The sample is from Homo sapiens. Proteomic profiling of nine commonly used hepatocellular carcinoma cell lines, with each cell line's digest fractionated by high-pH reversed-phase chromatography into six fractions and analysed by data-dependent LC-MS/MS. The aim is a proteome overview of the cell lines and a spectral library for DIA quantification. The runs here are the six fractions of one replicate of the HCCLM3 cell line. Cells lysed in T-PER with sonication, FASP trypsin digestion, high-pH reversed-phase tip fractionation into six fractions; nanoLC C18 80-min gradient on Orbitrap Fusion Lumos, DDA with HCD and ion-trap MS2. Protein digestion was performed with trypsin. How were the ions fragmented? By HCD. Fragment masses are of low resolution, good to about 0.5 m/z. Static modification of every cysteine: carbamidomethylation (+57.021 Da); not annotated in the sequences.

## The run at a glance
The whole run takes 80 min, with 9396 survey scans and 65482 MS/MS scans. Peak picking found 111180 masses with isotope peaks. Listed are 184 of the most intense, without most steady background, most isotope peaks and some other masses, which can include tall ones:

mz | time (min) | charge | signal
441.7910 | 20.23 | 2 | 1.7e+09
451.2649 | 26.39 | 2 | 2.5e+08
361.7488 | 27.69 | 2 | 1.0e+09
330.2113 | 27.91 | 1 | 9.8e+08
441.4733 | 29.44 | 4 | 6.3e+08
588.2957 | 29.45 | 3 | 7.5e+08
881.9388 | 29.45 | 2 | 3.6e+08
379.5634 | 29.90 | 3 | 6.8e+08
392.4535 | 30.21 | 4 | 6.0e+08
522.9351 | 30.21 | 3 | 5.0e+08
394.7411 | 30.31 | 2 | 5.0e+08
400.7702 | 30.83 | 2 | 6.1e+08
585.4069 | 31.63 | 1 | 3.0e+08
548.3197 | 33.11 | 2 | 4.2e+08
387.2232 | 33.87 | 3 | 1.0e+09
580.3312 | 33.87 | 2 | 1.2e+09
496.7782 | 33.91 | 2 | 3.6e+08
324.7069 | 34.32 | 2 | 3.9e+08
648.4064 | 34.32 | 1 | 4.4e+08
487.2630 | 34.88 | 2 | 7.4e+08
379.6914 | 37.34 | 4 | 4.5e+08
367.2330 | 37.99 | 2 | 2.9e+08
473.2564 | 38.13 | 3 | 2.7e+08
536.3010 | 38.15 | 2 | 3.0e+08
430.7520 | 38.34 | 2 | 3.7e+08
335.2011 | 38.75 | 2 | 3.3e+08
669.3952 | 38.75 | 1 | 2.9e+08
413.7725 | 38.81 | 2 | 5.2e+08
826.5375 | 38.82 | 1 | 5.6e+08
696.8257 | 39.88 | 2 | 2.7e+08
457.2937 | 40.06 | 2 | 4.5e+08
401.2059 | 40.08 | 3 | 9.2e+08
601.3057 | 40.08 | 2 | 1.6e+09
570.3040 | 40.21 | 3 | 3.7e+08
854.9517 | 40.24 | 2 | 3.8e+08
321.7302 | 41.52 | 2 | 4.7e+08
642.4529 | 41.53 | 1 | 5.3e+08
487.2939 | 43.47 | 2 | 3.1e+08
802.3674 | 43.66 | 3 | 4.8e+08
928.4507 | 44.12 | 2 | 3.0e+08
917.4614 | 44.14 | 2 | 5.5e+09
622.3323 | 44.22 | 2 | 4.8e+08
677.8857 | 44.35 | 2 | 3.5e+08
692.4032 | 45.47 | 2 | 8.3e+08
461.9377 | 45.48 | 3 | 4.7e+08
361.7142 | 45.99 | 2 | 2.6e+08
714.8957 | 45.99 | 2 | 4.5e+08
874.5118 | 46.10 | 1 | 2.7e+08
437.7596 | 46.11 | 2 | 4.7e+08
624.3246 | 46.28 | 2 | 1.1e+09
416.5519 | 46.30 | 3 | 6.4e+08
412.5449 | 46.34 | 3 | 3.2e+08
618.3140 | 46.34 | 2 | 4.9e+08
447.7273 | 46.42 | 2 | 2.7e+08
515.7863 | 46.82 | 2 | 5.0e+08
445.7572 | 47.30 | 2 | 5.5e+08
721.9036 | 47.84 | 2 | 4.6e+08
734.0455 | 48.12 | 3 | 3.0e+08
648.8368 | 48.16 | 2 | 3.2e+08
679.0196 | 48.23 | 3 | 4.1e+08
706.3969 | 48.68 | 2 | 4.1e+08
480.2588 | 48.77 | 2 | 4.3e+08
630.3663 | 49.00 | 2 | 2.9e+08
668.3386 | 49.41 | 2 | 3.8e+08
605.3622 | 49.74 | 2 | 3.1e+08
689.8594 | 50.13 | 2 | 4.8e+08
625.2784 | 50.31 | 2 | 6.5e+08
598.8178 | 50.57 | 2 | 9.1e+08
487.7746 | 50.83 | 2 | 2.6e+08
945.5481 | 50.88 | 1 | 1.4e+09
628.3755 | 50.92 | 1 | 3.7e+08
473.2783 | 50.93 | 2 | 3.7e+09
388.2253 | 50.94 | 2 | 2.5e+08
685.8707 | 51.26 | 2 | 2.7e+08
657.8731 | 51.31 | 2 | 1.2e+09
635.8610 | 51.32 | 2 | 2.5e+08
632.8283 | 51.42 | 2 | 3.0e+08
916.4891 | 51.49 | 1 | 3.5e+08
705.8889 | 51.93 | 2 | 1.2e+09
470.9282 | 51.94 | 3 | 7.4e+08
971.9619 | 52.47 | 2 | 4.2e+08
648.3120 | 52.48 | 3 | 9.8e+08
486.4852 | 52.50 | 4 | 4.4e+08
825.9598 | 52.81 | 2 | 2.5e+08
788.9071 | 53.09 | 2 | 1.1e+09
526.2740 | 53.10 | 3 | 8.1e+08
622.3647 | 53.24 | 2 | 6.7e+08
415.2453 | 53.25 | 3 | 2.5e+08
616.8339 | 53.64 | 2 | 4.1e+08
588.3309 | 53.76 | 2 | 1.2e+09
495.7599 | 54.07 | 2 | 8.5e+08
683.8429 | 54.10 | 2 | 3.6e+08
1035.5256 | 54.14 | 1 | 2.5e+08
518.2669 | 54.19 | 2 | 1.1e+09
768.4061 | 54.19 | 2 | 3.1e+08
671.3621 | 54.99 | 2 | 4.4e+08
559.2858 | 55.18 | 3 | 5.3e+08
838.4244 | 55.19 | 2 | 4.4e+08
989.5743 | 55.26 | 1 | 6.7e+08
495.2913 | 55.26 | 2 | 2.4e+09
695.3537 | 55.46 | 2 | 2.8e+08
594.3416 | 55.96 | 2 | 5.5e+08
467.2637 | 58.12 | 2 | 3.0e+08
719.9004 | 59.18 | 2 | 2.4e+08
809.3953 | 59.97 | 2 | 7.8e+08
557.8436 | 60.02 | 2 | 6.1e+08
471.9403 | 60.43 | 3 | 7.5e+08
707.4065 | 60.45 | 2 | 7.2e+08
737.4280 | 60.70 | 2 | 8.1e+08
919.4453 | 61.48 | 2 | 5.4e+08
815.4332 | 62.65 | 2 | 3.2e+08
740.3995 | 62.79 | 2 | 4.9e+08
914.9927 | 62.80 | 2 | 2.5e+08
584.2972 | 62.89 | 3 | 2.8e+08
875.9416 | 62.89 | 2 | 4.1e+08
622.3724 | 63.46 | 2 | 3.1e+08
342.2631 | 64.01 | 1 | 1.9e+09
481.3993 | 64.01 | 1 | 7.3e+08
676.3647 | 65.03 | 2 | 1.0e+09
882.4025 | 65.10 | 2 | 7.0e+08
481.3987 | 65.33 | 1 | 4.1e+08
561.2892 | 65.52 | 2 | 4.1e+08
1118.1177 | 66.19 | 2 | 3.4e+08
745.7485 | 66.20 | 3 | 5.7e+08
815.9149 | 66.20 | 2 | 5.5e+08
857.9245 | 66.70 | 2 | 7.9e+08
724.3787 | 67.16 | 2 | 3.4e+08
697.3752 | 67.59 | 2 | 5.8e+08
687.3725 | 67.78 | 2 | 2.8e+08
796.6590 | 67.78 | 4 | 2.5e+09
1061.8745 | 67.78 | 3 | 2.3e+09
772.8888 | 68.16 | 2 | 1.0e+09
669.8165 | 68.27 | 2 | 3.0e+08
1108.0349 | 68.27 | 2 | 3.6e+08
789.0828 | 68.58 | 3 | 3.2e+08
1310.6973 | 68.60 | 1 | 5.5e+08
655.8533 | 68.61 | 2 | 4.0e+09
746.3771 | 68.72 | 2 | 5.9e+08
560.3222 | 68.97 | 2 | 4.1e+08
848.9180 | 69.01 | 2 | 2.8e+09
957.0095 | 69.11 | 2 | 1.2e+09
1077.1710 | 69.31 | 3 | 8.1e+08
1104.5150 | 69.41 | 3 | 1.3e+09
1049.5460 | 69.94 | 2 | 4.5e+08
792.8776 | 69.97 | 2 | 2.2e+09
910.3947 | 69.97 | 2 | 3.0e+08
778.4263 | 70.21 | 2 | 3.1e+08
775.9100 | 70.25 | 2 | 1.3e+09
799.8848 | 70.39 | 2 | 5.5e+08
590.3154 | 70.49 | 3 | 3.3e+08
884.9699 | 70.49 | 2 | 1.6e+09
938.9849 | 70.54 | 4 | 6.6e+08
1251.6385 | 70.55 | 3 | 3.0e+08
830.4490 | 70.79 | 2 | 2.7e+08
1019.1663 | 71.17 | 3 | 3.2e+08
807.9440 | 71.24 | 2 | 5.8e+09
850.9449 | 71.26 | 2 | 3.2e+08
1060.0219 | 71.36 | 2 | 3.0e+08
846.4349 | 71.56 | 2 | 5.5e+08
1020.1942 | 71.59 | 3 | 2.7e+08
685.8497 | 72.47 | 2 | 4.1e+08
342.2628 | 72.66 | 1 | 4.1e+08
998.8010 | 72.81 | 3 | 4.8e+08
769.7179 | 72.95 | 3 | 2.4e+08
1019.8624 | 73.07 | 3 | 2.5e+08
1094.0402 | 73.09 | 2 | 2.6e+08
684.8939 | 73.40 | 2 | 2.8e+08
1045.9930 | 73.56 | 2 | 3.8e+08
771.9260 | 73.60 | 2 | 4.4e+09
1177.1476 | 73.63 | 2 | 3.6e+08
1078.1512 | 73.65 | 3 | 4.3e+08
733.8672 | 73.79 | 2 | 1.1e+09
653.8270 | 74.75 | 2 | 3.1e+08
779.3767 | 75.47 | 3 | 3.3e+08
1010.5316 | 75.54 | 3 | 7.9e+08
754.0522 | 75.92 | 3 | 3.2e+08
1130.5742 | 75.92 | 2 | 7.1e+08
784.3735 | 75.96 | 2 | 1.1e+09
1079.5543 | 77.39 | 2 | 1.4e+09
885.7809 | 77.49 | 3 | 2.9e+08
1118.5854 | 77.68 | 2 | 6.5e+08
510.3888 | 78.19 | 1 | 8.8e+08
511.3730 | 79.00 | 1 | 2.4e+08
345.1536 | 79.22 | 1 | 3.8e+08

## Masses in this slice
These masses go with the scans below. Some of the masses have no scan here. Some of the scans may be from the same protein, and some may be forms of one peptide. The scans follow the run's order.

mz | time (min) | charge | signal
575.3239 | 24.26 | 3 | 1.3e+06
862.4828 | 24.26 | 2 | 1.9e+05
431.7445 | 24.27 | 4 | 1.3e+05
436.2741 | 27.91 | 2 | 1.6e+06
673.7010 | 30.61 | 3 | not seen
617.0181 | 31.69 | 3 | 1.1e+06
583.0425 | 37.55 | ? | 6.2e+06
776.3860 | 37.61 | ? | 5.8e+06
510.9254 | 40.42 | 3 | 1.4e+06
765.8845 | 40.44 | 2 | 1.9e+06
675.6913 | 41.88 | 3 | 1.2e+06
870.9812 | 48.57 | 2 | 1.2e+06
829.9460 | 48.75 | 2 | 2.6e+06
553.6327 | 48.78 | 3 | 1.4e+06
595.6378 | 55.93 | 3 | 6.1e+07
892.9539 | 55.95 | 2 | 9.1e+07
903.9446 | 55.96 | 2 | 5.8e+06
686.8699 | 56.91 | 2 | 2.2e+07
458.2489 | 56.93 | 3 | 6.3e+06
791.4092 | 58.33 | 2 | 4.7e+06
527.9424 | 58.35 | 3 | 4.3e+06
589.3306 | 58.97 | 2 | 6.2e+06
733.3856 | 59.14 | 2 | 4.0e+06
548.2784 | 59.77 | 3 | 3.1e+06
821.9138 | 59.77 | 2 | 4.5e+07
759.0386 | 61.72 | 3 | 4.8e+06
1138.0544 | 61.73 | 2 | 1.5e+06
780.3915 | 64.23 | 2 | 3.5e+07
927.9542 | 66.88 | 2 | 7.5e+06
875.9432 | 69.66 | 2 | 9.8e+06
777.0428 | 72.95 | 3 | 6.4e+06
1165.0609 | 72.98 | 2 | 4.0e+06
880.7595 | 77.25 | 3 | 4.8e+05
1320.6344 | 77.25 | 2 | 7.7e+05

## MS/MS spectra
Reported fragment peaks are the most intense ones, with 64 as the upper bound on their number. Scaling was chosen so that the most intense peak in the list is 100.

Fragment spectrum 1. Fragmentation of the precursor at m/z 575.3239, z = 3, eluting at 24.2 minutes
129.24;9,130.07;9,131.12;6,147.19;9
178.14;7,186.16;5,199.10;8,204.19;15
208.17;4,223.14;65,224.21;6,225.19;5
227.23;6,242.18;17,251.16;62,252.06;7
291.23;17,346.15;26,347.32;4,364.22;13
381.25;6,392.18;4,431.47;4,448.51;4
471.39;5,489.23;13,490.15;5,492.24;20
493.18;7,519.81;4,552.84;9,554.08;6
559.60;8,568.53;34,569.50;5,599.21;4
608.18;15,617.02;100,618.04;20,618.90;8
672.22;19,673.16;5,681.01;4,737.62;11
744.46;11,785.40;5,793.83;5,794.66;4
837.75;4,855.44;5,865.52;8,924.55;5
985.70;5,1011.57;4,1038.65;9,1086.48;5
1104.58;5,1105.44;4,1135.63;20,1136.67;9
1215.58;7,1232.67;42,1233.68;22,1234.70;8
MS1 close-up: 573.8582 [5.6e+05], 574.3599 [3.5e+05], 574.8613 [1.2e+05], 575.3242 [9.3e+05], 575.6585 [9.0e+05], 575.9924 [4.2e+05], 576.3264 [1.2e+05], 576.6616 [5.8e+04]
Proposed sequence: HLLQPPPRPAQPTSGK, confident, 99%
From: Integrator complex subunit 9 (INTS9, Q9NV88)
Explained peaks: y1+ at 147.19, y2+ at 204.19, y3+ at 291.23, y4+ at 392.18, y5+ at 489.23, y8+ at 785.40, y10+ at 1038.65, y10++ at 519.81, y11+ at 1135.63, y11++ at 568.53, y12+ at 1232.67, y12++ at 617.02, y13++ at 681.01, y14++ at 737.62, b2+ at 251.16, b3+ at 364.22, y2-H2O+ at 186.16, a2+ at 223.14, b3-H2O+ or b9+++ at 346.15, b4+ or y14+++ at 492.24, y5+ iso1 at 490.15, y11+ iso1 at 1136.67, y12+ iso1 at 1233.68

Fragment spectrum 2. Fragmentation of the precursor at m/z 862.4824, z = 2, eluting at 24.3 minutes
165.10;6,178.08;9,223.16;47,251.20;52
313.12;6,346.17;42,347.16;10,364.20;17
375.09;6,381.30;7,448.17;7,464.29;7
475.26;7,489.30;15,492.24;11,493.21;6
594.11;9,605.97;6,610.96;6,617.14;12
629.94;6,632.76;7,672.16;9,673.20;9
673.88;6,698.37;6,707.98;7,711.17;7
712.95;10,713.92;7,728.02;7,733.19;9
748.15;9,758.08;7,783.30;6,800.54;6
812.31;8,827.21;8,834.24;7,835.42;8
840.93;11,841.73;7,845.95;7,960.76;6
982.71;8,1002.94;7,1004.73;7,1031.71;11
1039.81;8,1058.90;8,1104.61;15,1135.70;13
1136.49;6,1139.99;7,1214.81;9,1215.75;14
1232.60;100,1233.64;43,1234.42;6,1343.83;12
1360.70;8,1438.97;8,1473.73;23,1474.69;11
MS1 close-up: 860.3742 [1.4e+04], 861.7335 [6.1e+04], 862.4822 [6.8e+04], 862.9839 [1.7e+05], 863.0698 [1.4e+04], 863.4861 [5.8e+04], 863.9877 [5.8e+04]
The same neutral mass as scan 1, in a different charge state and at about the same time. Recurring here: scan 1's b2+, b3+, y5+, y11+ and y12+.
Proposed sequence: HLLQPPPRPAQPTSGK, probable, 90%
From: Integrator complex subunit 9 (INTS9, Q9NV88)
Explained peaks: y5+ at 489.30, y11+ at 1135.70, y12+ at 1232.60, y13+ at 1360.70, y14+ at 1473.73, b2+ at 251.20, b3+ at 364.20, b4+ at 492.24, b7+ at 783.30, y4-NH3+ at 375.09, y12-NH3+ at 1215.75, b3-H2O+ at 346.17, b4-NH3+ at 475.26, a2+ at 223.16, a4+ at 464.29, y6+ or y12++ at 617.14, y12+ iso1 at 1233.64, y14+ iso1 at 1474.69

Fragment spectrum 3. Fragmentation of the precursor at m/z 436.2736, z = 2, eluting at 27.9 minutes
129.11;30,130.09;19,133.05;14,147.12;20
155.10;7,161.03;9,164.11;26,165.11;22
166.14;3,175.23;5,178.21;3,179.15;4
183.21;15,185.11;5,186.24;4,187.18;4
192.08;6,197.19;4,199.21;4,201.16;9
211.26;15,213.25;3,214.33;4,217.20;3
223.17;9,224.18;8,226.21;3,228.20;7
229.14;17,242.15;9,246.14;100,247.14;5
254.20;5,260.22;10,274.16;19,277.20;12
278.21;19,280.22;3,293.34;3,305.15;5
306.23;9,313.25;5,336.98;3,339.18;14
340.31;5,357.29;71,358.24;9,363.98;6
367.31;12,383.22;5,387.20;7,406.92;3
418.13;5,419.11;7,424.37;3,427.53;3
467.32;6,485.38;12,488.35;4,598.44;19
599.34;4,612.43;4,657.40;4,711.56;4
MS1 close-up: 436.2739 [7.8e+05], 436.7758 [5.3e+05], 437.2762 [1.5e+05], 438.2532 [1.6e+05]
Proposed sequence: CILKPLK, confident, 99%
From: Ras and Rab interactor 2 (RIN2, Q8WYP3)
Explained peaks: y1+ at 147.12, y2+ at 260.22, y3+ at 357.29, y4+ at 485.38, y5+ at 598.44, y6+ at 711.56, b2+ at 274.16, b3+ at 387.20, b5+ at 612.43, y1-H2O+ at 129.11, y2-H2O+ at 242.15, y3-H2O+ at 339.18, y4-H2O+ at 467.32, a1+ at 133.05, a2+ at 246.14, y3+ iso1 at 358.24, y5+ iso1 at 599.34

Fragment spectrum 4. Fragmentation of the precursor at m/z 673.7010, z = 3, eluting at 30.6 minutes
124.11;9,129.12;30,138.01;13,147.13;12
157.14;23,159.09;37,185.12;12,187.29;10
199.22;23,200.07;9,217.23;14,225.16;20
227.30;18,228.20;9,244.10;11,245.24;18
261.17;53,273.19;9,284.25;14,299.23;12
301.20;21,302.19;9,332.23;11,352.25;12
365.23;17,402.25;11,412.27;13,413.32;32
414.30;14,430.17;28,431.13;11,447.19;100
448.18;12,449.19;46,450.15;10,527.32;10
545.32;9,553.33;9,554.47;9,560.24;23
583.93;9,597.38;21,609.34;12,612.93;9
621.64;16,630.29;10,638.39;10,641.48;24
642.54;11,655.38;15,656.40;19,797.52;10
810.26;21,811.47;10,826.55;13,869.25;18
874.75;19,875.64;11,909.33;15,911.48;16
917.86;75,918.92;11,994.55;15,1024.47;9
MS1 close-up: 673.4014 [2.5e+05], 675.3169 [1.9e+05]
Proposed sequence: SPPPRPPPPAINSLHTSPR isolated at M+1, likely, 70%; alternatively other, unlikely, 30%
From: Ras and Rab interactor 2 (RIN2, Q8WYP3), if the peptide is right
Explained peaks: y5+ at 597.38, y7+ at 797.52, y8+ at 911.48, y9+ at 1024.47, y16++ at 869.25, y17++ at 917.86, b2+ at 185.12, b7++ at 365.23, b8+ at 826.55, b10+ at 994.55, b11++ at 554.47, a2+ or y1-H2O+ at 157.14

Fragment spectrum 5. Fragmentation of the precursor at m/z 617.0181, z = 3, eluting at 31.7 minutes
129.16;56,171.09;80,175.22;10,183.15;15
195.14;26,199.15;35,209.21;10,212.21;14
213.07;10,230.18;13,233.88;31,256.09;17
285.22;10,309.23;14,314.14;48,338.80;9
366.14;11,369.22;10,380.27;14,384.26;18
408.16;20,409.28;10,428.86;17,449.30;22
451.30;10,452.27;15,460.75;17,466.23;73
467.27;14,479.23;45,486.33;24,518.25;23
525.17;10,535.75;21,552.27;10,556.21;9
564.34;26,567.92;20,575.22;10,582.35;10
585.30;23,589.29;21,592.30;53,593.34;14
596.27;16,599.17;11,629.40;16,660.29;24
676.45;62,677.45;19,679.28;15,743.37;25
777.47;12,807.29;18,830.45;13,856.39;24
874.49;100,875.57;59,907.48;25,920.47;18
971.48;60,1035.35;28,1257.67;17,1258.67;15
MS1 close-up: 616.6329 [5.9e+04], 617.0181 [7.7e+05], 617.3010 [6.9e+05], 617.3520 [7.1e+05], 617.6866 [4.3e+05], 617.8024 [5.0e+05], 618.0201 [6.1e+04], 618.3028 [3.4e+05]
Proposed sequence: HGNVALPGTKPTPIPPPR, confident, 99%
From: Ras and Rab interactor 2 (RIN2, Q8WYP3)
Explained peaks: y1+ at 175.22, y3+ at 369.22, y4+ at 466.23, y4++ at 233.88, y6+ at 676.45, y6++ at 338.80, y7+ at 777.47, y8+ at 874.49, y10++ at 552.27, y12+ at 1257.67, y12++ at 629.40, b2+ at 195.14, b3+ at 309.23, b4+ at 408.16, b5+ at 479.23, b6+ at 592.30, b9-NH3+ at 830.45, a6+ at 564.34, y17++ or y8-H2O+ at 856.39, y4+ iso1 at 467.27, b6+ iso1 at 593.34, y6+ iso1 at 677.45, y8+ iso1 at 875.57, y12+ iso1 at 1258.67

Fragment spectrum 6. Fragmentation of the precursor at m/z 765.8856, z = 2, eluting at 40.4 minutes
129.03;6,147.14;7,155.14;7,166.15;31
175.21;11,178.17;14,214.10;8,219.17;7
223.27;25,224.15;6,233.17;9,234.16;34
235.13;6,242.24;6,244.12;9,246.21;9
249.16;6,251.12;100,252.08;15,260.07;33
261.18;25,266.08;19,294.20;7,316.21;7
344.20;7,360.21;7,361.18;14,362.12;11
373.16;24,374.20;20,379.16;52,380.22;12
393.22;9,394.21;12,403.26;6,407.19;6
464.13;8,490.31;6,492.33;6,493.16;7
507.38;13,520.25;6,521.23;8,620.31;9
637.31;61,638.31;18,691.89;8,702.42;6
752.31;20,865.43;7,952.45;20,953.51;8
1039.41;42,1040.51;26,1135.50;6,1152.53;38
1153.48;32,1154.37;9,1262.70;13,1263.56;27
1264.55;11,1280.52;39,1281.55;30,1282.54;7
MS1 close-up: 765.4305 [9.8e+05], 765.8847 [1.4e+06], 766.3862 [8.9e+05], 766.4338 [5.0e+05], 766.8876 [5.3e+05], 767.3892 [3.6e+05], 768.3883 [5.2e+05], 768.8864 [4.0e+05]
Proposed sequence: LHQLSSIDFSGGNR, confident, 99%
From: Low-density lipoprotein receptor-related protein 8 (LRP8, Q14114)
Explained peaks: y1+ at 175.21, y4+ at 403.26, y5+ at 490.31, y6+ at 637.31, y7+ at 752.31, y8+ at 865.43, y9+ at 952.45, y10+ at 1039.41, y10++ at 520.25, y11+ at 1152.53, y12+ at 1280.52, b2+ at 251.12, b3+ at 379.16, b4+ at 492.33, b9++ at 521.23, y6-NH3+ at 620.31, y11-NH3+ at 1135.50, y12-NH3+ at 1263.56, b2-H2O+ at 233.17, b3-H2O+ at 361.18, a2+ at 223.27, a4+ at 464.13, b3+ iso1 at 380.22, y9+ iso1 at 953.51, y10+ iso1 at 1040.51, y11+ iso1 at 1153.48, y12-NH3+ iso1 at 1264.55, y12+ iso1 at 1281.55

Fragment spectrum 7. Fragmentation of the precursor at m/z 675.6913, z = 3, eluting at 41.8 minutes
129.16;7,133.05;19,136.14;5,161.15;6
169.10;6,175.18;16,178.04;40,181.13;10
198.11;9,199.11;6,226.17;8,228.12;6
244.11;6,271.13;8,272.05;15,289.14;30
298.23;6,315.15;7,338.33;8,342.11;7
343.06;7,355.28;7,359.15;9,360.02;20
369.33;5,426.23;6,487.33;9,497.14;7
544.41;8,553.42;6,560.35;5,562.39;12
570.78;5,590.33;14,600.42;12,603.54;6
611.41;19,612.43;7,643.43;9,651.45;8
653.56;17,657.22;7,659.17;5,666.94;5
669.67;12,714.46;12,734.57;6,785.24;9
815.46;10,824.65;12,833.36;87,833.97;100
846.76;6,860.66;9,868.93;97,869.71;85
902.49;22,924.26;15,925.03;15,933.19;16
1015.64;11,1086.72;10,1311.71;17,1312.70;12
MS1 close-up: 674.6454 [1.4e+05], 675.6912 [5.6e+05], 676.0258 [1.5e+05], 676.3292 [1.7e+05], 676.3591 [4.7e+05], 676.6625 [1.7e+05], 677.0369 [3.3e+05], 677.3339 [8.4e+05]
Proposed sequence: CQAPTRPQALSTNLQLAR, confident, 99%
From: Tripartite motif-containing protein 72 (TRIM72, Q6ZMU5)
Explained peaks: y1+ at 175.18, y3+ at 359.15, y4+ at 487.33, y4++ at 244.11, y5+ at 600.42, y6+ at 714.46, y7+ at 815.46, y8+ at 902.49, y9+ at 1015.64, y10+ at 1086.72, y13++ at 734.57, y14++ at 785.24, y15++ at 833.36, y16++ at 868.93, y17++ at 933.19, b2+ at 289.14, b3+ at 360.02, b10++ at 562.39, y2-H2O+ at 228.12, y15-H2O++ at 824.65, y17-H2O++ at 924.26, b2-H2O+ at 271.13, b2-NH3+ at 272.05, b3-H2O+ at 342.11, b10-H2O++ at 553.42, a1+ at 133.05, b12+ or y12+ at 1311.71

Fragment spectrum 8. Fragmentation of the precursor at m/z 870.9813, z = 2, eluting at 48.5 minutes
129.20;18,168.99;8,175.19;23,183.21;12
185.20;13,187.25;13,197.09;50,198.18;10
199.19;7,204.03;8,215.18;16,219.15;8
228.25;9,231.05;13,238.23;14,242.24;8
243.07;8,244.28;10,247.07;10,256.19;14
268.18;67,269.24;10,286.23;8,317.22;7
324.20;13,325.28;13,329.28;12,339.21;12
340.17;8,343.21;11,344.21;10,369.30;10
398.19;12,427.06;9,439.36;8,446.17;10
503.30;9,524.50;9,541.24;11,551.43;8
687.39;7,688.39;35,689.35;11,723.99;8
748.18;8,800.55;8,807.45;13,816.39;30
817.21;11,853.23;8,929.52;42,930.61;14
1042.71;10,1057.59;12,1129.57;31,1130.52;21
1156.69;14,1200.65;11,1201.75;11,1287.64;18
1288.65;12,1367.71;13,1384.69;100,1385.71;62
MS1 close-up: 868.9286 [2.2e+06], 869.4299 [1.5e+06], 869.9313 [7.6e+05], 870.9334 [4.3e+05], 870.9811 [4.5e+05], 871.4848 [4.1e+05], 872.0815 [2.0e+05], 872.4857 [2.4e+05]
Proposed sequence: LTAAPSASLLQGQSQIR, confident, 99%
From: Midnolin (MIDN, Q504T8)
Explained peaks: y1+ at 175.19, y4+ at 503.30, y6+ at 688.39, y7+ at 816.39, y8+ at 929.52, y9+ at 1042.71, y10+ at 1129.57, y11+ at 1200.65, y12+ at 1287.64, y13+ at 1384.69, b2+ at 215.18, b3+ at 286.23, b6+ at 541.24, y3-H2O+ at 398.19, y13-NH3+ at 1367.71, b2-H2O+ at 197.09, b3-H2O+ at 268.18, b4-H2O+ at 339.21, a2+ at 187.25, a4+ at 329.28, y6+ iso1 at 689.35, y7+ iso1 at 817.21, y8+ iso1 at 930.61, y10+ iso1 at 1130.52, y12+ iso1 at 1288.65, y13+ iso1 at 1385.71

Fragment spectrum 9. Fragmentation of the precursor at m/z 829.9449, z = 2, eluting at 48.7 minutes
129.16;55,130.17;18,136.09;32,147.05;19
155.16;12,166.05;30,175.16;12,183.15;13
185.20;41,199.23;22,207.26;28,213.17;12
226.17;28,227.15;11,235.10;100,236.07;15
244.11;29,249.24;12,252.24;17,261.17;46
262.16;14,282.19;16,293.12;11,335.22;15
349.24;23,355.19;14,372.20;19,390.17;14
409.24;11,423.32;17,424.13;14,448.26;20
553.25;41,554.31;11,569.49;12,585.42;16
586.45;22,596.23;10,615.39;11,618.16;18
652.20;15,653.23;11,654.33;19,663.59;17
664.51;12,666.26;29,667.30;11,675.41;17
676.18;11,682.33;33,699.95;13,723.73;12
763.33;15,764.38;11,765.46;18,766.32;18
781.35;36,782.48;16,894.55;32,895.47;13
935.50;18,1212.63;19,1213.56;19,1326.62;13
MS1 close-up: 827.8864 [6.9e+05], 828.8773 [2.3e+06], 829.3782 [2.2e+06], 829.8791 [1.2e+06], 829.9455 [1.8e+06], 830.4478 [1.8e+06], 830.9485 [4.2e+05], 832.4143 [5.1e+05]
Proposed sequence: LVPHNYGLVLYENK, confident, 99%
From: Protein Niban 2 (NIBAN2, Q96TA1)
Explained peaks: y1+ at 147.05, y2+ at 261.17, y3+ at 390.17, y4+ at 553.25, y5+ at 666.26, y6+ at 765.46, y8+ at 935.50, y10+ at 1212.63, y11++ at 675.41, b2+ at 213.17, b7+ at 781.35, b8+ at 894.55, y1-H2O+ at 129.16, y2-NH3+ at 244.11, y3-H2O+ at 372.20, b7-H2O+ at 763.33, a2+ at 185.20, a3+ at 282.19, imm(Y) at 136.09, y4+ iso1 at 554.31, y5+ iso1 at 667.30, b7+ iso1 at 782.48, b8+ iso1 at 895.47

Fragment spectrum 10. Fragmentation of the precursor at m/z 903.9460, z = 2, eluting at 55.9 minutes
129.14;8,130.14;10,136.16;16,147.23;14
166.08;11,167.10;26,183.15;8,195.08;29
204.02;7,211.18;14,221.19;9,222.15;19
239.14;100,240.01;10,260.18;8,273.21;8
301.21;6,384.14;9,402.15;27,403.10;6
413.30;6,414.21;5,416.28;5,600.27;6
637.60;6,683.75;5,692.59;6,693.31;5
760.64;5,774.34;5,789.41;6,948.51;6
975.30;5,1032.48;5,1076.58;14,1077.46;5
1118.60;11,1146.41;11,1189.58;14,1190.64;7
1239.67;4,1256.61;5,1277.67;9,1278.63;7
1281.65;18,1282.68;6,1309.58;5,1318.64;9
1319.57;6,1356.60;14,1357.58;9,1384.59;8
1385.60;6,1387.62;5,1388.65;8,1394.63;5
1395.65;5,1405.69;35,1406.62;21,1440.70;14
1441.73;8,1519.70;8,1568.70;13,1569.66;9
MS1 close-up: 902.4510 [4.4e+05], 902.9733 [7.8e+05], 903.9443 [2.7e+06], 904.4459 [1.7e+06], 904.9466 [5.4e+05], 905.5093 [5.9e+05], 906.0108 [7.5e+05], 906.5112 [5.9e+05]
Proposed sequence: no confident match

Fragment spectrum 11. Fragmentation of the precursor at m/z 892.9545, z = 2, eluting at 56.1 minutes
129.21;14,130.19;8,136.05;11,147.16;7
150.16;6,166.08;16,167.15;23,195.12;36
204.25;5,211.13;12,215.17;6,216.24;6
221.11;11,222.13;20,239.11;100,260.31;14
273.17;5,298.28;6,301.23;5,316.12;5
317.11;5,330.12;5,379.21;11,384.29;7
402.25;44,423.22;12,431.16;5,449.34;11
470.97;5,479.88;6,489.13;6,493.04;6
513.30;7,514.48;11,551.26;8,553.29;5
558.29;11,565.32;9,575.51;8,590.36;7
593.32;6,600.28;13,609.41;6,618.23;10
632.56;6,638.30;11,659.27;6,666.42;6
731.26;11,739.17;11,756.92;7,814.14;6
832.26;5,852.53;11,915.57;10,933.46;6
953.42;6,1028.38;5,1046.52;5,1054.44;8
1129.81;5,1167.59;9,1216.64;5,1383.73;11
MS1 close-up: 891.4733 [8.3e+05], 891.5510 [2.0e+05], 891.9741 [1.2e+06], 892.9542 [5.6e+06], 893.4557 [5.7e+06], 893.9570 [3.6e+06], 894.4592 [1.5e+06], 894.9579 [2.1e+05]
Proposed sequence: THYSELTTLTSQYIK, confident, 99%
From: Plectin (PLEC, Q15149)
Explained peaks: y1+ at 147.16, y2+ at 260.31, y3+ at 423.22, y4+ at 551.26, y5+ at 638.30, y7+ at 852.53, y8+ at 953.42, y9+ at 1054.44, y10+ at 1167.59, y12+ at 1383.73, b2+ at 239.11, b3+ at 402.25, b4+ at 489.13, b5+ at 618.23, b6+ at 731.26, b7+ at 832.26, b8+ at 933.46, b9+ at 1046.52, y10-H2O++ at 575.51, b2-H2O+ at 221.11, b3-H2O+ at 384.29, b5-H2O+ at 600.28, b11-H2O+ at 1216.64, a2+ at 211.13, a5+ at 590.36, imm(Y) at 136.05

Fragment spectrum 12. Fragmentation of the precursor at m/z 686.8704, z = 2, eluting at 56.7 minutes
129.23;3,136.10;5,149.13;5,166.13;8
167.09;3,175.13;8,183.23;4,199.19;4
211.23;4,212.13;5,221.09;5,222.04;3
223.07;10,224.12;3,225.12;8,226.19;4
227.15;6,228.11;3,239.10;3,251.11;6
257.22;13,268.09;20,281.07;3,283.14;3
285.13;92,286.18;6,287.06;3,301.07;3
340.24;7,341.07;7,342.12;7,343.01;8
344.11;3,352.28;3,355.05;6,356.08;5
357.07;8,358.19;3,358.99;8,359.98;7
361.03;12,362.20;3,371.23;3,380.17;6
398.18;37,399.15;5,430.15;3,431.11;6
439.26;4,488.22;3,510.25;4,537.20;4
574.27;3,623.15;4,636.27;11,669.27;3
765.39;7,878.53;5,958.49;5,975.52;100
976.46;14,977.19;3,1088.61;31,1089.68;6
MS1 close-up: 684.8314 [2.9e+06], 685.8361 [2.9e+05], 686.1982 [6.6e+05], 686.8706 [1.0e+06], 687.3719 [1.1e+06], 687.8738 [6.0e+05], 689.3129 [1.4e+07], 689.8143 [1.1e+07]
Proposed sequence: FHLPLEVAYQR, confident, 99%
From: Plectin (PLEC, Q15149)
Explained peaks: y1+ at 175.13, y4+ at 537.20, y5+ at 636.27, y6+ at 765.39, y7+ at 878.53, y8+ at 975.52, y8++ at 488.22, y9+ at 1088.61, b2+ at 285.13, b3+ at 398.18, y8-NH3+ at 958.49, b2-NH3+ at 268.09, b3-H2O+ at 380.17, a2+ at 257.22, imm(Y) at 136.10, b3+ iso1 at 399.15, y8+ iso1 at 976.46, y9+ iso1 at 1089.68

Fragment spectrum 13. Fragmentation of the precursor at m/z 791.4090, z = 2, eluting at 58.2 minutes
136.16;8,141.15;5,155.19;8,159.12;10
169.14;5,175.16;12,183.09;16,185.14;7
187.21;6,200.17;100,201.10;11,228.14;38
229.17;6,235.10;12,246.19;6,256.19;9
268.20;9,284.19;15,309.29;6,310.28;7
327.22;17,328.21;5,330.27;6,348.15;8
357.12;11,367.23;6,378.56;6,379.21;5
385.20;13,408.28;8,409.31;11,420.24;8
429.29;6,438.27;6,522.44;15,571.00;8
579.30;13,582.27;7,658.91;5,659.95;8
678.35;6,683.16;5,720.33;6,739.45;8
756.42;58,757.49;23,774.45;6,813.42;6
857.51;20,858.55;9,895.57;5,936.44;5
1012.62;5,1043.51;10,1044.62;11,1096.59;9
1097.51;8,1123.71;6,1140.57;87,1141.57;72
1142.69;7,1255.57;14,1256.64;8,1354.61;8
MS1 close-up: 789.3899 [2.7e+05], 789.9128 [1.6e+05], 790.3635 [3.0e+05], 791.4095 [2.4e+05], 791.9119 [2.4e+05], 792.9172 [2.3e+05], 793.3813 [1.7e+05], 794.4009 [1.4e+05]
Proposed sequence: NLVDPWTPHLYAR, confident, 99%
From: Condensin complex subunit 1 (NCAPD2, Q15021)
Explained peaks: y1+ at 175.16, y2+ at 246.19, y3+ at 409.31, y6+ at 756.42, y7+ at 857.51, y7++ at 429.29, y8+ at 1043.51, y9+ at 1140.57, y9++ at 571.00, y10+ at 1255.57, y11+ at 1354.61, b2+ at 228.14, b3+ at 327.22, y6-NH3+ at 739.45, y7-H2O++ at 420.24, y9-NH3+ at 1123.71, b3-H2O+ at 309.29, b3-NH3+ at 310.28, a2+ at 200.17, a8+ at 895.57, y4+ or y8++ at 522.44, imm(Y) at 136.16, imm(W) at 159.12, y6+ iso1 at 757.49, y7+ iso1 at 858.55, y9+ iso1 at 1141.57, y10+ iso1 at 1256.64

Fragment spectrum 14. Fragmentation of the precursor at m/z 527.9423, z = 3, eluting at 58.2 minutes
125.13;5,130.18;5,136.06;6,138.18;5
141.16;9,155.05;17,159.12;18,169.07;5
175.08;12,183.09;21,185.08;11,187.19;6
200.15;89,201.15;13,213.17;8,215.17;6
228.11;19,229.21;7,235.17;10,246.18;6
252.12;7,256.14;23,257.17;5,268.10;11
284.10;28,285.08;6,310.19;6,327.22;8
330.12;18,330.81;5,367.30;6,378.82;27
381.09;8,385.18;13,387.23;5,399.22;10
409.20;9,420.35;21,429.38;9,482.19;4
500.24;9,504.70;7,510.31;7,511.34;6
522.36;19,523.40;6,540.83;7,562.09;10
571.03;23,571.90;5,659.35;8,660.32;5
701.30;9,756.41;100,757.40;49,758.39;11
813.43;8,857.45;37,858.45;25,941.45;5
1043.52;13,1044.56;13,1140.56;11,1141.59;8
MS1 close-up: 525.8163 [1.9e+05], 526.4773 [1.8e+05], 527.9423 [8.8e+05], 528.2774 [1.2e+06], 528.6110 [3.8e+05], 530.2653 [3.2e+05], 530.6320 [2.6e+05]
Same neutral mass as scan 13, at another charge and at about the same time. The peaks in common include that scan's y2+, y3+, y6+, y7+, y7++, y8+, y9+ and y9++.
Proposed sequence: NLVDPWTPHLYAR, confident, 99%
From: Condensin complex subunit 1 (NCAPD2, Q15021)
Explained peaks: y1+ at 175.08, y2+ at 246.18, y3+ at 409.20, y5+ at 659.35, y5++ at 330.12, y6+ at 756.41, y6++ at 378.82, y7+ at 857.45, y7++ at 429.38, y8+ at 1043.52, y9+ at 1140.56, y9++ at 571.03, y9+++ at 381.09, b2+ at 228.11, b3+ at 327.22, y7-H2O++ at 420.35, b3-NH3+ at 310.19, a2+ at 200.15, imm(Y) at 136.06, imm(W) at 159.12, y6+ iso1 at 757.40, y7+ iso1 at 858.45, y9+ iso1 at 1141.59

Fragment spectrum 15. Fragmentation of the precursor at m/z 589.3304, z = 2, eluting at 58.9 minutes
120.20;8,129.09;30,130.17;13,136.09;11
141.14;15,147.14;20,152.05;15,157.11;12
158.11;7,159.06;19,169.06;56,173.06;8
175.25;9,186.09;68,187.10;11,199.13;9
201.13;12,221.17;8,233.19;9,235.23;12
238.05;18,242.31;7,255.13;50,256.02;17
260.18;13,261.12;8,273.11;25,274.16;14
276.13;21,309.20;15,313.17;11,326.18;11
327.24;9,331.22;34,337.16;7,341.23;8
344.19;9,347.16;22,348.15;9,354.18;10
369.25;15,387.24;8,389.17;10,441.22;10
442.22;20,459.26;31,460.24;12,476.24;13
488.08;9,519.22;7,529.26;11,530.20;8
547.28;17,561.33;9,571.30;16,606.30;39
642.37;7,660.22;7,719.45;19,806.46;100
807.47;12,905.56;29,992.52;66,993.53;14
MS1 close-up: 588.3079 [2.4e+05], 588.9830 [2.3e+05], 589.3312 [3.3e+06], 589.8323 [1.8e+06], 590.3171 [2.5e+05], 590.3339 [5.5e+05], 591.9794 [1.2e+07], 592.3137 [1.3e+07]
Proposed sequence: GQSVSLFQALK, confident, 99%
From: Plectin (PLEC, Q15149)
Explained peaks: y1+ at 147.14, y2+ at 260.18, y3+ at 331.22, y5+ at 606.30, y6+ at 719.45, y7+ at 806.46, y8+ at 905.56, y9+ at 992.52, b2+ at 186.09, b3+ at 273.11, y1-H2O+ at 129.09, y2-H2O+ at 242.31, y3-H2O+ at 313.17, b2-NH3+ at 169.06, b3-H2O+ at 255.13, b4-H2O+ at 354.18, a4+ at 344.19, b5-H2O+ or y4-H2O+ at 441.22, b5-NH3+ or y4-NH3+ at 442.22, y4+ or b5+ at 459.26, imm(F) at 120.20, y7+ iso1 at 807.47, y9+ iso1 at 993.53

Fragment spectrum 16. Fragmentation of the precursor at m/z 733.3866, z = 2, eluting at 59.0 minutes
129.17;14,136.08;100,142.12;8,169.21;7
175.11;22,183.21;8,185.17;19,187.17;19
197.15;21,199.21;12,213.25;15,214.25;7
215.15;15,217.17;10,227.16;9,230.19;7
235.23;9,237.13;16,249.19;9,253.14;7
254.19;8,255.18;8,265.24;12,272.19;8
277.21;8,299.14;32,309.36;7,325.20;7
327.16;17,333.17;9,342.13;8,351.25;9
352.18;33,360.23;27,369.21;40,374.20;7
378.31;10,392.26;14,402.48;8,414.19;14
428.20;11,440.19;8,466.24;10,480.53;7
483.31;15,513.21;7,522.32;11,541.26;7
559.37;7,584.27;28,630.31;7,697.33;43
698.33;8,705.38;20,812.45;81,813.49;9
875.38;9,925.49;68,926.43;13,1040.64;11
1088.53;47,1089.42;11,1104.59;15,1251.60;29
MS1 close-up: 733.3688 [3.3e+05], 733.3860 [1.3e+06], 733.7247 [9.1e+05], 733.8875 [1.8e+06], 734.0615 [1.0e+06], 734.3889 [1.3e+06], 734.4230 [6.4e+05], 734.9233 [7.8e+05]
Proposed sequence: LTYYLDITNPPR, confident, 99%
From: NADPH--cytochrome P450 reductase (POR, P16435)
Explained peaks: y1+ at 175.11, y2+ at 272.19, y3+ at 369.21, y4+ at 483.31, y5+ at 584.27, y6+ at 697.33, y7+ at 812.45, y8+ at 925.49, y9+ at 1088.53, y10+ at 1251.60, b2+ at 215.15, b3+ at 378.31, b4+ at 541.26, y2-H2O+ at 254.19, y2-NH3+ at 255.18, y3-H2O+ at 351.25, y3-NH3+ at 352.18, y4-NH3+ at 466.24, b2-H2O+ at 197.15, b3-H2O+ at 360.23, a2+ at 187.17, a4+ at 513.21, imm(Y) at 136.08, y6+ iso1 at 698.33, y7+ iso1 at 813.49, y8+ iso1 at 926.43, y9+ iso1 at 1089.42

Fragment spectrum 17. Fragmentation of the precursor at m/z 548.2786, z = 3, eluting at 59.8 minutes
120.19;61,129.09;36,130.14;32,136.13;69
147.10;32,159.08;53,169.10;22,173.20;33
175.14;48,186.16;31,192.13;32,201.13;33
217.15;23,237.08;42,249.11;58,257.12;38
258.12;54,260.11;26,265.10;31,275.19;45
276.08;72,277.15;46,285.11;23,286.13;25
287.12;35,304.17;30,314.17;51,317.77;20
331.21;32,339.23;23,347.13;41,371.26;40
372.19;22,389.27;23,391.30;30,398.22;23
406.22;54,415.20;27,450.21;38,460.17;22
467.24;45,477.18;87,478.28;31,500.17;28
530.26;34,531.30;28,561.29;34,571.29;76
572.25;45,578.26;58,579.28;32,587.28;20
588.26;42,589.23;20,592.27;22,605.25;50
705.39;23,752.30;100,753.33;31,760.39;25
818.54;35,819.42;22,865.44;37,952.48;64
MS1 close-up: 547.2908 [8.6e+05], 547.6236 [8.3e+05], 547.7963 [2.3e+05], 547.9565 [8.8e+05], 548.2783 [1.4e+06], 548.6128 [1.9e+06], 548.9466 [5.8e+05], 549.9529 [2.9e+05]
Proposed sequence: YTGQQISLFQAMQK, confident, 99%
From: Plectin (PLEC, Q15149) (or a close relative)
Explained peaks: y1+ at 147.10, y2+ at 275.19, y3+ at 406.22, y4+ at 477.18, y5+ at 605.25, y6+ at 752.30, y7+ at 865.44, y8+ at 952.48, b2+ at 265.10, b4+ at 450.21, b5+ at 578.26, y1-H2O+ at 129.09, y2-H2O+ at 257.12, y4-NH3+ at 460.17, y5-H2O+ at 587.28, b3-H2O+ at 304.17, b7-H2O+ at 760.39, a2+ at 237.08, imm(F) at 120.19, imm(Y) at 136.13, y4+ iso1 at 478.28, y6+ iso1 at 753.33

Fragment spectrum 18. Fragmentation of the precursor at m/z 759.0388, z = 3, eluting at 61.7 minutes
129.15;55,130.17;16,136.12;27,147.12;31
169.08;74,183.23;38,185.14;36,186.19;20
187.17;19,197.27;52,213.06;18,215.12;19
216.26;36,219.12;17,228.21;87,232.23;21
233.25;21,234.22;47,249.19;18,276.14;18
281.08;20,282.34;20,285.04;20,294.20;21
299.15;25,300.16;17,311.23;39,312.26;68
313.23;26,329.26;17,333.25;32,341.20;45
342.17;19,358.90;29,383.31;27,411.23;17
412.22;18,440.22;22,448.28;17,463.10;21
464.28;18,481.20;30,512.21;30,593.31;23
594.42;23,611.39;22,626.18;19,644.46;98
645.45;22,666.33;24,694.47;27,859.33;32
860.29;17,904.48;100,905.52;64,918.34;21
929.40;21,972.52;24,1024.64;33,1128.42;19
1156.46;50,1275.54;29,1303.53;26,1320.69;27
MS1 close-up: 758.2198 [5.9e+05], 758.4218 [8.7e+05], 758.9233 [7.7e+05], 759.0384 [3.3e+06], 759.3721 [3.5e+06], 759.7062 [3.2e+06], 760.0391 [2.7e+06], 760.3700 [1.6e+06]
Proposed sequence: GAVLVCDMSSNFLSKPVDVSK, carrying a sodium ion in place of a proton (+21.982 Da) at an undetermined site, probable, 90%
From: Phosphoserine aminotransferase (PSAT1, Q9Y617)
Explained peaks: y1+ at 147.12, y2+ at 234.22, y3+ at 333.25, y4+ at 448.28, y6+ at 644.46, y8+ at 859.33, y9+ at 972.52, y12+ at 1320.69, y16++ at 918.34, y18++ at 1024.64, b3+ at 228.21, b4+ at 341.20, b5+ at 440.22, b11+ at 1156.46, b12+ at 1303.53, b2+ or y1-H2O+ at 129.15, y11+++ or a5+ at 412.22, y6+ iso1 at 645.45, y8+ iso1 at 860.29

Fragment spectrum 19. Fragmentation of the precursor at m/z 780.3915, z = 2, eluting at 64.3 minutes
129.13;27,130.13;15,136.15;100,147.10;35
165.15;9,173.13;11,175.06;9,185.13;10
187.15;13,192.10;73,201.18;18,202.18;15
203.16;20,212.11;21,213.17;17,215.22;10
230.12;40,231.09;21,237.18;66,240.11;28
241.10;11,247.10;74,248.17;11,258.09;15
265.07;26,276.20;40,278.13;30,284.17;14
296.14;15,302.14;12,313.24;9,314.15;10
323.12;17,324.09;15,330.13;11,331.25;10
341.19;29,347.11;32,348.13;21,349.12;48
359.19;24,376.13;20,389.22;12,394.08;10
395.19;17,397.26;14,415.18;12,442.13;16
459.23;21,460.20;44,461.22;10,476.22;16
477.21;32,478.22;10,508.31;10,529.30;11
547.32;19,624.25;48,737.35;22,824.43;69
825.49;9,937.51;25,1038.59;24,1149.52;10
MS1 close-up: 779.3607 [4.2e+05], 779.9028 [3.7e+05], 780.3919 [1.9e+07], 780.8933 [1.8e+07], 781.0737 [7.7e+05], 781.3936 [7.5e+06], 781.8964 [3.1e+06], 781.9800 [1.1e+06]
Proposed sequence: YTEQTISLFQAMK, confident, 99%
From: Plectin (PLEC, Q15149)
Explained peaks: y1+ at 147.10, y2+ at 278.13, y3+ at 349.12, y4+ at 477.21, y5+ at 624.25, y6+ at 737.35, y7+ at 824.43, y8+ at 937.51, y9+ at 1038.59, b2+ at 265.07, b3+ at 394.08, y1-H2O+ at 129.13, y4-H2O+ at 459.23, y10-NH3+ at 1149.52, b2-H2O+ at 247.10, b3-H2O+ at 376.13, a2+ at 237.18, y4-NH3+ or y8-H2O++ at 460.20, y4+ iso1 at 478.22, y7+ iso1 at 825.49

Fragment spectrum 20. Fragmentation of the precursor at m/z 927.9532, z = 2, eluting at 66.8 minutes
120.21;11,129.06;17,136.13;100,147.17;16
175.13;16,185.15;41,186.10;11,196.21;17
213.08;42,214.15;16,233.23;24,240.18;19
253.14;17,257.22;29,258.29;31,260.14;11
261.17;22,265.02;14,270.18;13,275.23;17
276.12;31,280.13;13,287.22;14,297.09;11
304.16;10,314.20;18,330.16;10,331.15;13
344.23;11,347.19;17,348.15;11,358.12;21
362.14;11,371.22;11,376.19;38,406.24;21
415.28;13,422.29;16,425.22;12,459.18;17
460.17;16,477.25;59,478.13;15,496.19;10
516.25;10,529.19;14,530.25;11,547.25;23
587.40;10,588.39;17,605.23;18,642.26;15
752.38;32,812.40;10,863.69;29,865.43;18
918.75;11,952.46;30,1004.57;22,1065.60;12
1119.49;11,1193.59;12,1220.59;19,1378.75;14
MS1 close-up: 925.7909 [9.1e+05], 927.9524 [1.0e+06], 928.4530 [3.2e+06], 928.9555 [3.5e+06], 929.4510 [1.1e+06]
Compared with scan 17, the neutral mass is about 212.08 Da heavier. Shared peaks include scan 17's y1+, y2+, y3+, y4+, y5+, y6+, y7+ and y8+.
Proposed sequence: DPYTGQQISLFQAMQK, confident, 99%
From: Plectin (PLEC, Q15149) (or a close relative)
Explained peaks: y1+ at 147.17, y2+ at 275.23, y3+ at 406.24, y4+ at 477.25, y5+ at 605.23, y6+ at 752.38, y7+ at 865.43, y8+ at 952.46, y9+ at 1065.60, y10+ at 1193.59, y12+ at 1378.75, b2+ at 213.08, b3+ at 376.19, y1-H2O+ at 129.06, y2-H2O+ at 257.22, b3-H2O+ at 358.12, b4-H2O+ at 459.18, b5-H2O+ at 516.25, a2+ at 185.15, imm(F) at 120.21, imm(Y) at 136.13, y4+ iso1 at 478.13

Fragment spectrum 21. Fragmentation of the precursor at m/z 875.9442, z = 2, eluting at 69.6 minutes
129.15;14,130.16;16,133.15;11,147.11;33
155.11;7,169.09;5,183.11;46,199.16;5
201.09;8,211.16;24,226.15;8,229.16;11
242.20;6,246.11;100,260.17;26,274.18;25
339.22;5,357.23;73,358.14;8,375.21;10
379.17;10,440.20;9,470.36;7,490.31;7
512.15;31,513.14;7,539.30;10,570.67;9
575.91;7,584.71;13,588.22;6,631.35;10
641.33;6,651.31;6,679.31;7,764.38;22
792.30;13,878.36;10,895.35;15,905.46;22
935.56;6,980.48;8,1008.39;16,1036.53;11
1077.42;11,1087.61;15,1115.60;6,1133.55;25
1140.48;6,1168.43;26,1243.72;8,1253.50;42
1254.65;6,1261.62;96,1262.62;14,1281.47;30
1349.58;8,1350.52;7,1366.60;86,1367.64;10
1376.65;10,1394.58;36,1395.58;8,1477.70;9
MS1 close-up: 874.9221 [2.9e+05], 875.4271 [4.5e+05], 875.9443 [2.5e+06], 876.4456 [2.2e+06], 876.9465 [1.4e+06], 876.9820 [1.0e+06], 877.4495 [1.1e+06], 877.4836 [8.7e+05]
Proposed sequence: unassigned

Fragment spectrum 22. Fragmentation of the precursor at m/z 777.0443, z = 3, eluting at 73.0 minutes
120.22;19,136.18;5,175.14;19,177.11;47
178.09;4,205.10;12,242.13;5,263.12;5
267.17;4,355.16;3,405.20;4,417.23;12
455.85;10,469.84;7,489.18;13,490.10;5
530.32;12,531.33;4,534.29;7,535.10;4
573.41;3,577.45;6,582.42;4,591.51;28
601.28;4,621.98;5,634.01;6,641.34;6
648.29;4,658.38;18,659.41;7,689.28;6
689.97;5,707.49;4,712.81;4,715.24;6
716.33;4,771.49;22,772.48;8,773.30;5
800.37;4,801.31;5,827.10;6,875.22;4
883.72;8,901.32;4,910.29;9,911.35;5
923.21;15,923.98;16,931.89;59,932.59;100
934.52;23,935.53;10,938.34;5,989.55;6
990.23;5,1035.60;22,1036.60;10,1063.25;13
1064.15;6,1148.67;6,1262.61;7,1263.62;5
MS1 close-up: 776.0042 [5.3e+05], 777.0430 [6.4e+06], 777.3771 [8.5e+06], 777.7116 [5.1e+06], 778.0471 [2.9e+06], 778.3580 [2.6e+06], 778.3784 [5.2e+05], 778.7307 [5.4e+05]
Proposed sequence: GFFDPNTHENLTYLQLLER with a sodium ion in place of a proton (+21.982 Da); the site is not settled, probable, 90%
From: Plectin (PLEC, Q15149) (or a close relative)
Explained peaks: y1+ at 175.14, y3+ at 417.23, y4+ at 530.32, y5+ at 658.38, y6+ at 771.49, y7+ at 934.52, y8+ at 1035.60, y9+ at 1148.67, y10+ at 1262.61, y16++ at 989.55, y17++ at 1063.25, b2+ at 205.10, b4+ at 489.18, b7+ at 801.31, b8+ at 938.34, b8++ at 469.84, b9++ at 534.29, b10++ at 591.51, y5-NH3+ at 641.34, b12-H2O++ at 689.28, a2+ at 177.11, a8+ at 910.29, imm(F) at 120.22, imm(Y) at 136.18, b4+ iso1 at 490.10, y4+ iso1 at 531.33, y5+ iso1 at 659.41, y6+ iso1 at 772.48, y7+ iso1 at 935.53, y8+ iso1 at 1036.60, y10+ iso1 at 1263.62

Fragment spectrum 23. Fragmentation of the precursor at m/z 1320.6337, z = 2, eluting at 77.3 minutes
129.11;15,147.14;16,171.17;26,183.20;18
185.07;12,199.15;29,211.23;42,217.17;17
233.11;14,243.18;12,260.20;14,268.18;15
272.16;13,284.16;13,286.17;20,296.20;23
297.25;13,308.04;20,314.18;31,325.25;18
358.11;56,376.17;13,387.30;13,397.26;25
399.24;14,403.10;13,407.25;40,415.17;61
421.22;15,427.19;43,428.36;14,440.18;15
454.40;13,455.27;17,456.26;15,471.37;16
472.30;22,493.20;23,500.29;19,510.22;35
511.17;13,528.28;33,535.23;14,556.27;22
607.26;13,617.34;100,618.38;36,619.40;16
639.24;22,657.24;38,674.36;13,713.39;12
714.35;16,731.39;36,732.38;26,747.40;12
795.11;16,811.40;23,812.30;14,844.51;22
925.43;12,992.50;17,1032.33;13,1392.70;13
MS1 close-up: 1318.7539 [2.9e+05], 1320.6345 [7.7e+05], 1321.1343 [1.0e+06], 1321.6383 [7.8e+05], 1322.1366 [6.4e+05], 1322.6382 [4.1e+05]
Proposed sequence: TPSELECSQTN(deam)GALCFINPLFLK, probable, 90%
From: Ras and Rab interactor 2 (RIN2, Q8WYP3)
Explained peaks: y1+ at 147.14, y2+ at 260.20, y3+ at 407.25, y5+ at 617.34, y6+ at 731.39, y7+ at 844.51, y12+ at 1392.70, y17++ at 992.50, b2+ at 199.15, b3+ at 286.17, b4+ at 415.17, b5+ at 528.28, b6+ at 657.24, b9+ at 1032.33, y1-H2O+ at 129.11, y2-NH3+ at 243.18, y6-H2O+ at 713.39, b3-H2O+ at 268.18, b5-H2O+ at 510.22, b6-H2O+ at 639.24, a2+ at 171.17, a5+ at 500.29, b5-H2O+ iso1 at 511.17, y5+ iso1 at 618.38

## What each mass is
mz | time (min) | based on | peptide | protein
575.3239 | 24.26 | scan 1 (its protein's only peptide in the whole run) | HLLQPPPRPAQPTSGK | INTS9 (rests on one peptide)
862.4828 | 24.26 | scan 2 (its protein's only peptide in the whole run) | HLLQPPPRPAQPTSGK | INTS9 (rests on one peptide)
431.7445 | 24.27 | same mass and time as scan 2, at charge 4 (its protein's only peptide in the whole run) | HLLQPPPRPAQPTSGK | INTS9 (rests on one peptide)
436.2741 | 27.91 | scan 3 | CILKPLK | RIN2
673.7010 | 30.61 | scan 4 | SPPPRPPPPAINSLHTSPR isolated at M+1 (uncertain) | RIN2, if the peptide is right
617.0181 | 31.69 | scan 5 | HGNVALPGTKPTPIPPPR | RIN2
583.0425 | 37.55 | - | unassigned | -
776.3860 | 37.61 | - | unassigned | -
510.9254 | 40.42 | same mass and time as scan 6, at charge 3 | LHQLSSIDFSGGNR | LRP8
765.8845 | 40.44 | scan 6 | LHQLSSIDFSGGNR | LRP8
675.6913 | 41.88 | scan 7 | CQAPTRPQALSTNLQLAR | TRIM72
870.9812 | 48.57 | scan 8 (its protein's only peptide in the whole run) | LTAAPSASLLQGQSQIR | MIDN (rests on one peptide)
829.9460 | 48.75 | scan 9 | LVPHNYGLVLYENK | NIBAN2
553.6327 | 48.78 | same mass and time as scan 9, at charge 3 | LVPHNYGLVLYENK | NIBAN2
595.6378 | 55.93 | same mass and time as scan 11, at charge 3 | THYSELTTLTSQYIK | PLEC
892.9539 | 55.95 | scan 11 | THYSELTTLTSQYIK | PLEC
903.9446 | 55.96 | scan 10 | unassigned | -
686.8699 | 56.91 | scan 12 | FHLPLEVAYQR | PLEC
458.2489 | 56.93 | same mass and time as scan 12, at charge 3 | FHLPLEVAYQR | PLEC
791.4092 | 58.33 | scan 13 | NLVDPWTPHLYAR | NCAPD2
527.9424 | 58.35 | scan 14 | NLVDPWTPHLYAR | NCAPD2
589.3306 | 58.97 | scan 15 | GQSVSLFQALK | PLEC
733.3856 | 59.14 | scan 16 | LTYYLDITNPPR | POR
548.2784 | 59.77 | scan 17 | YTGQQISLFQAMQK | PLEC (or a close relative)
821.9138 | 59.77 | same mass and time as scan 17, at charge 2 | YTGQQISLFQAMQK | PLEC (or a close relative)
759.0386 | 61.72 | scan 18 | GAVLVCDMSSNFLSKPVDVSK, carrying a sodium ion in place of a proton (+21.982 Da) at an undetermined site | PSAT1
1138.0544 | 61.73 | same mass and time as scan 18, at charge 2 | GAVLVCDMSSNFLSKPVDVSK plus a sodium ion in place of a proton (+21.982 Da), site not determined | PSAT1
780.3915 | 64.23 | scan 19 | YTEQTISLFQAMK | PLEC
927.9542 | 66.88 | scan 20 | DPYTGQQISLFQAMQK | PLEC (or a close relative)
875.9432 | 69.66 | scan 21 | unassigned | -
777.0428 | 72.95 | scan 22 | GFFDPNTHENLTYLQLLER + a sodium ion in place of a proton (+21.982 Da) (site open) | PLEC (or a close relative)
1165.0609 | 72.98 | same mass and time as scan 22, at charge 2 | GFFDPNTHENLTYLQLLER and a sodium ion in place of a proton (+21.982 Da), position not fixed by the fragments | PLEC (or a close relative)
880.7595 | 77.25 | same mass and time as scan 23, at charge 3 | TPSELECSQTN(deam)GALCFINPLFLK | RIN2
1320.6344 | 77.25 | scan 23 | TPSELECSQTN(deam)GALCFINPLFLK | RIN2

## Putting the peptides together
- Scans 3, 5 and 23: 3 peptides of Ras and Rab interactor 2 (RIN2, Q8WYP3). These scans cover residues 256-278, 343-360 and 598-604 of its 895 residues. Scan 4 may belong here too.
- Scans 11, 12, 15, 17, 19, 20 and 22: 7 peptides of Plectin (PLEC, Q15149). These scans cover residues 1458-1472, 2916-2931, 2989-3007, 3248-3258, 3912-3924 and 3953-3963 of its 4684 residues. 3 of the peptides could also come from a close relative.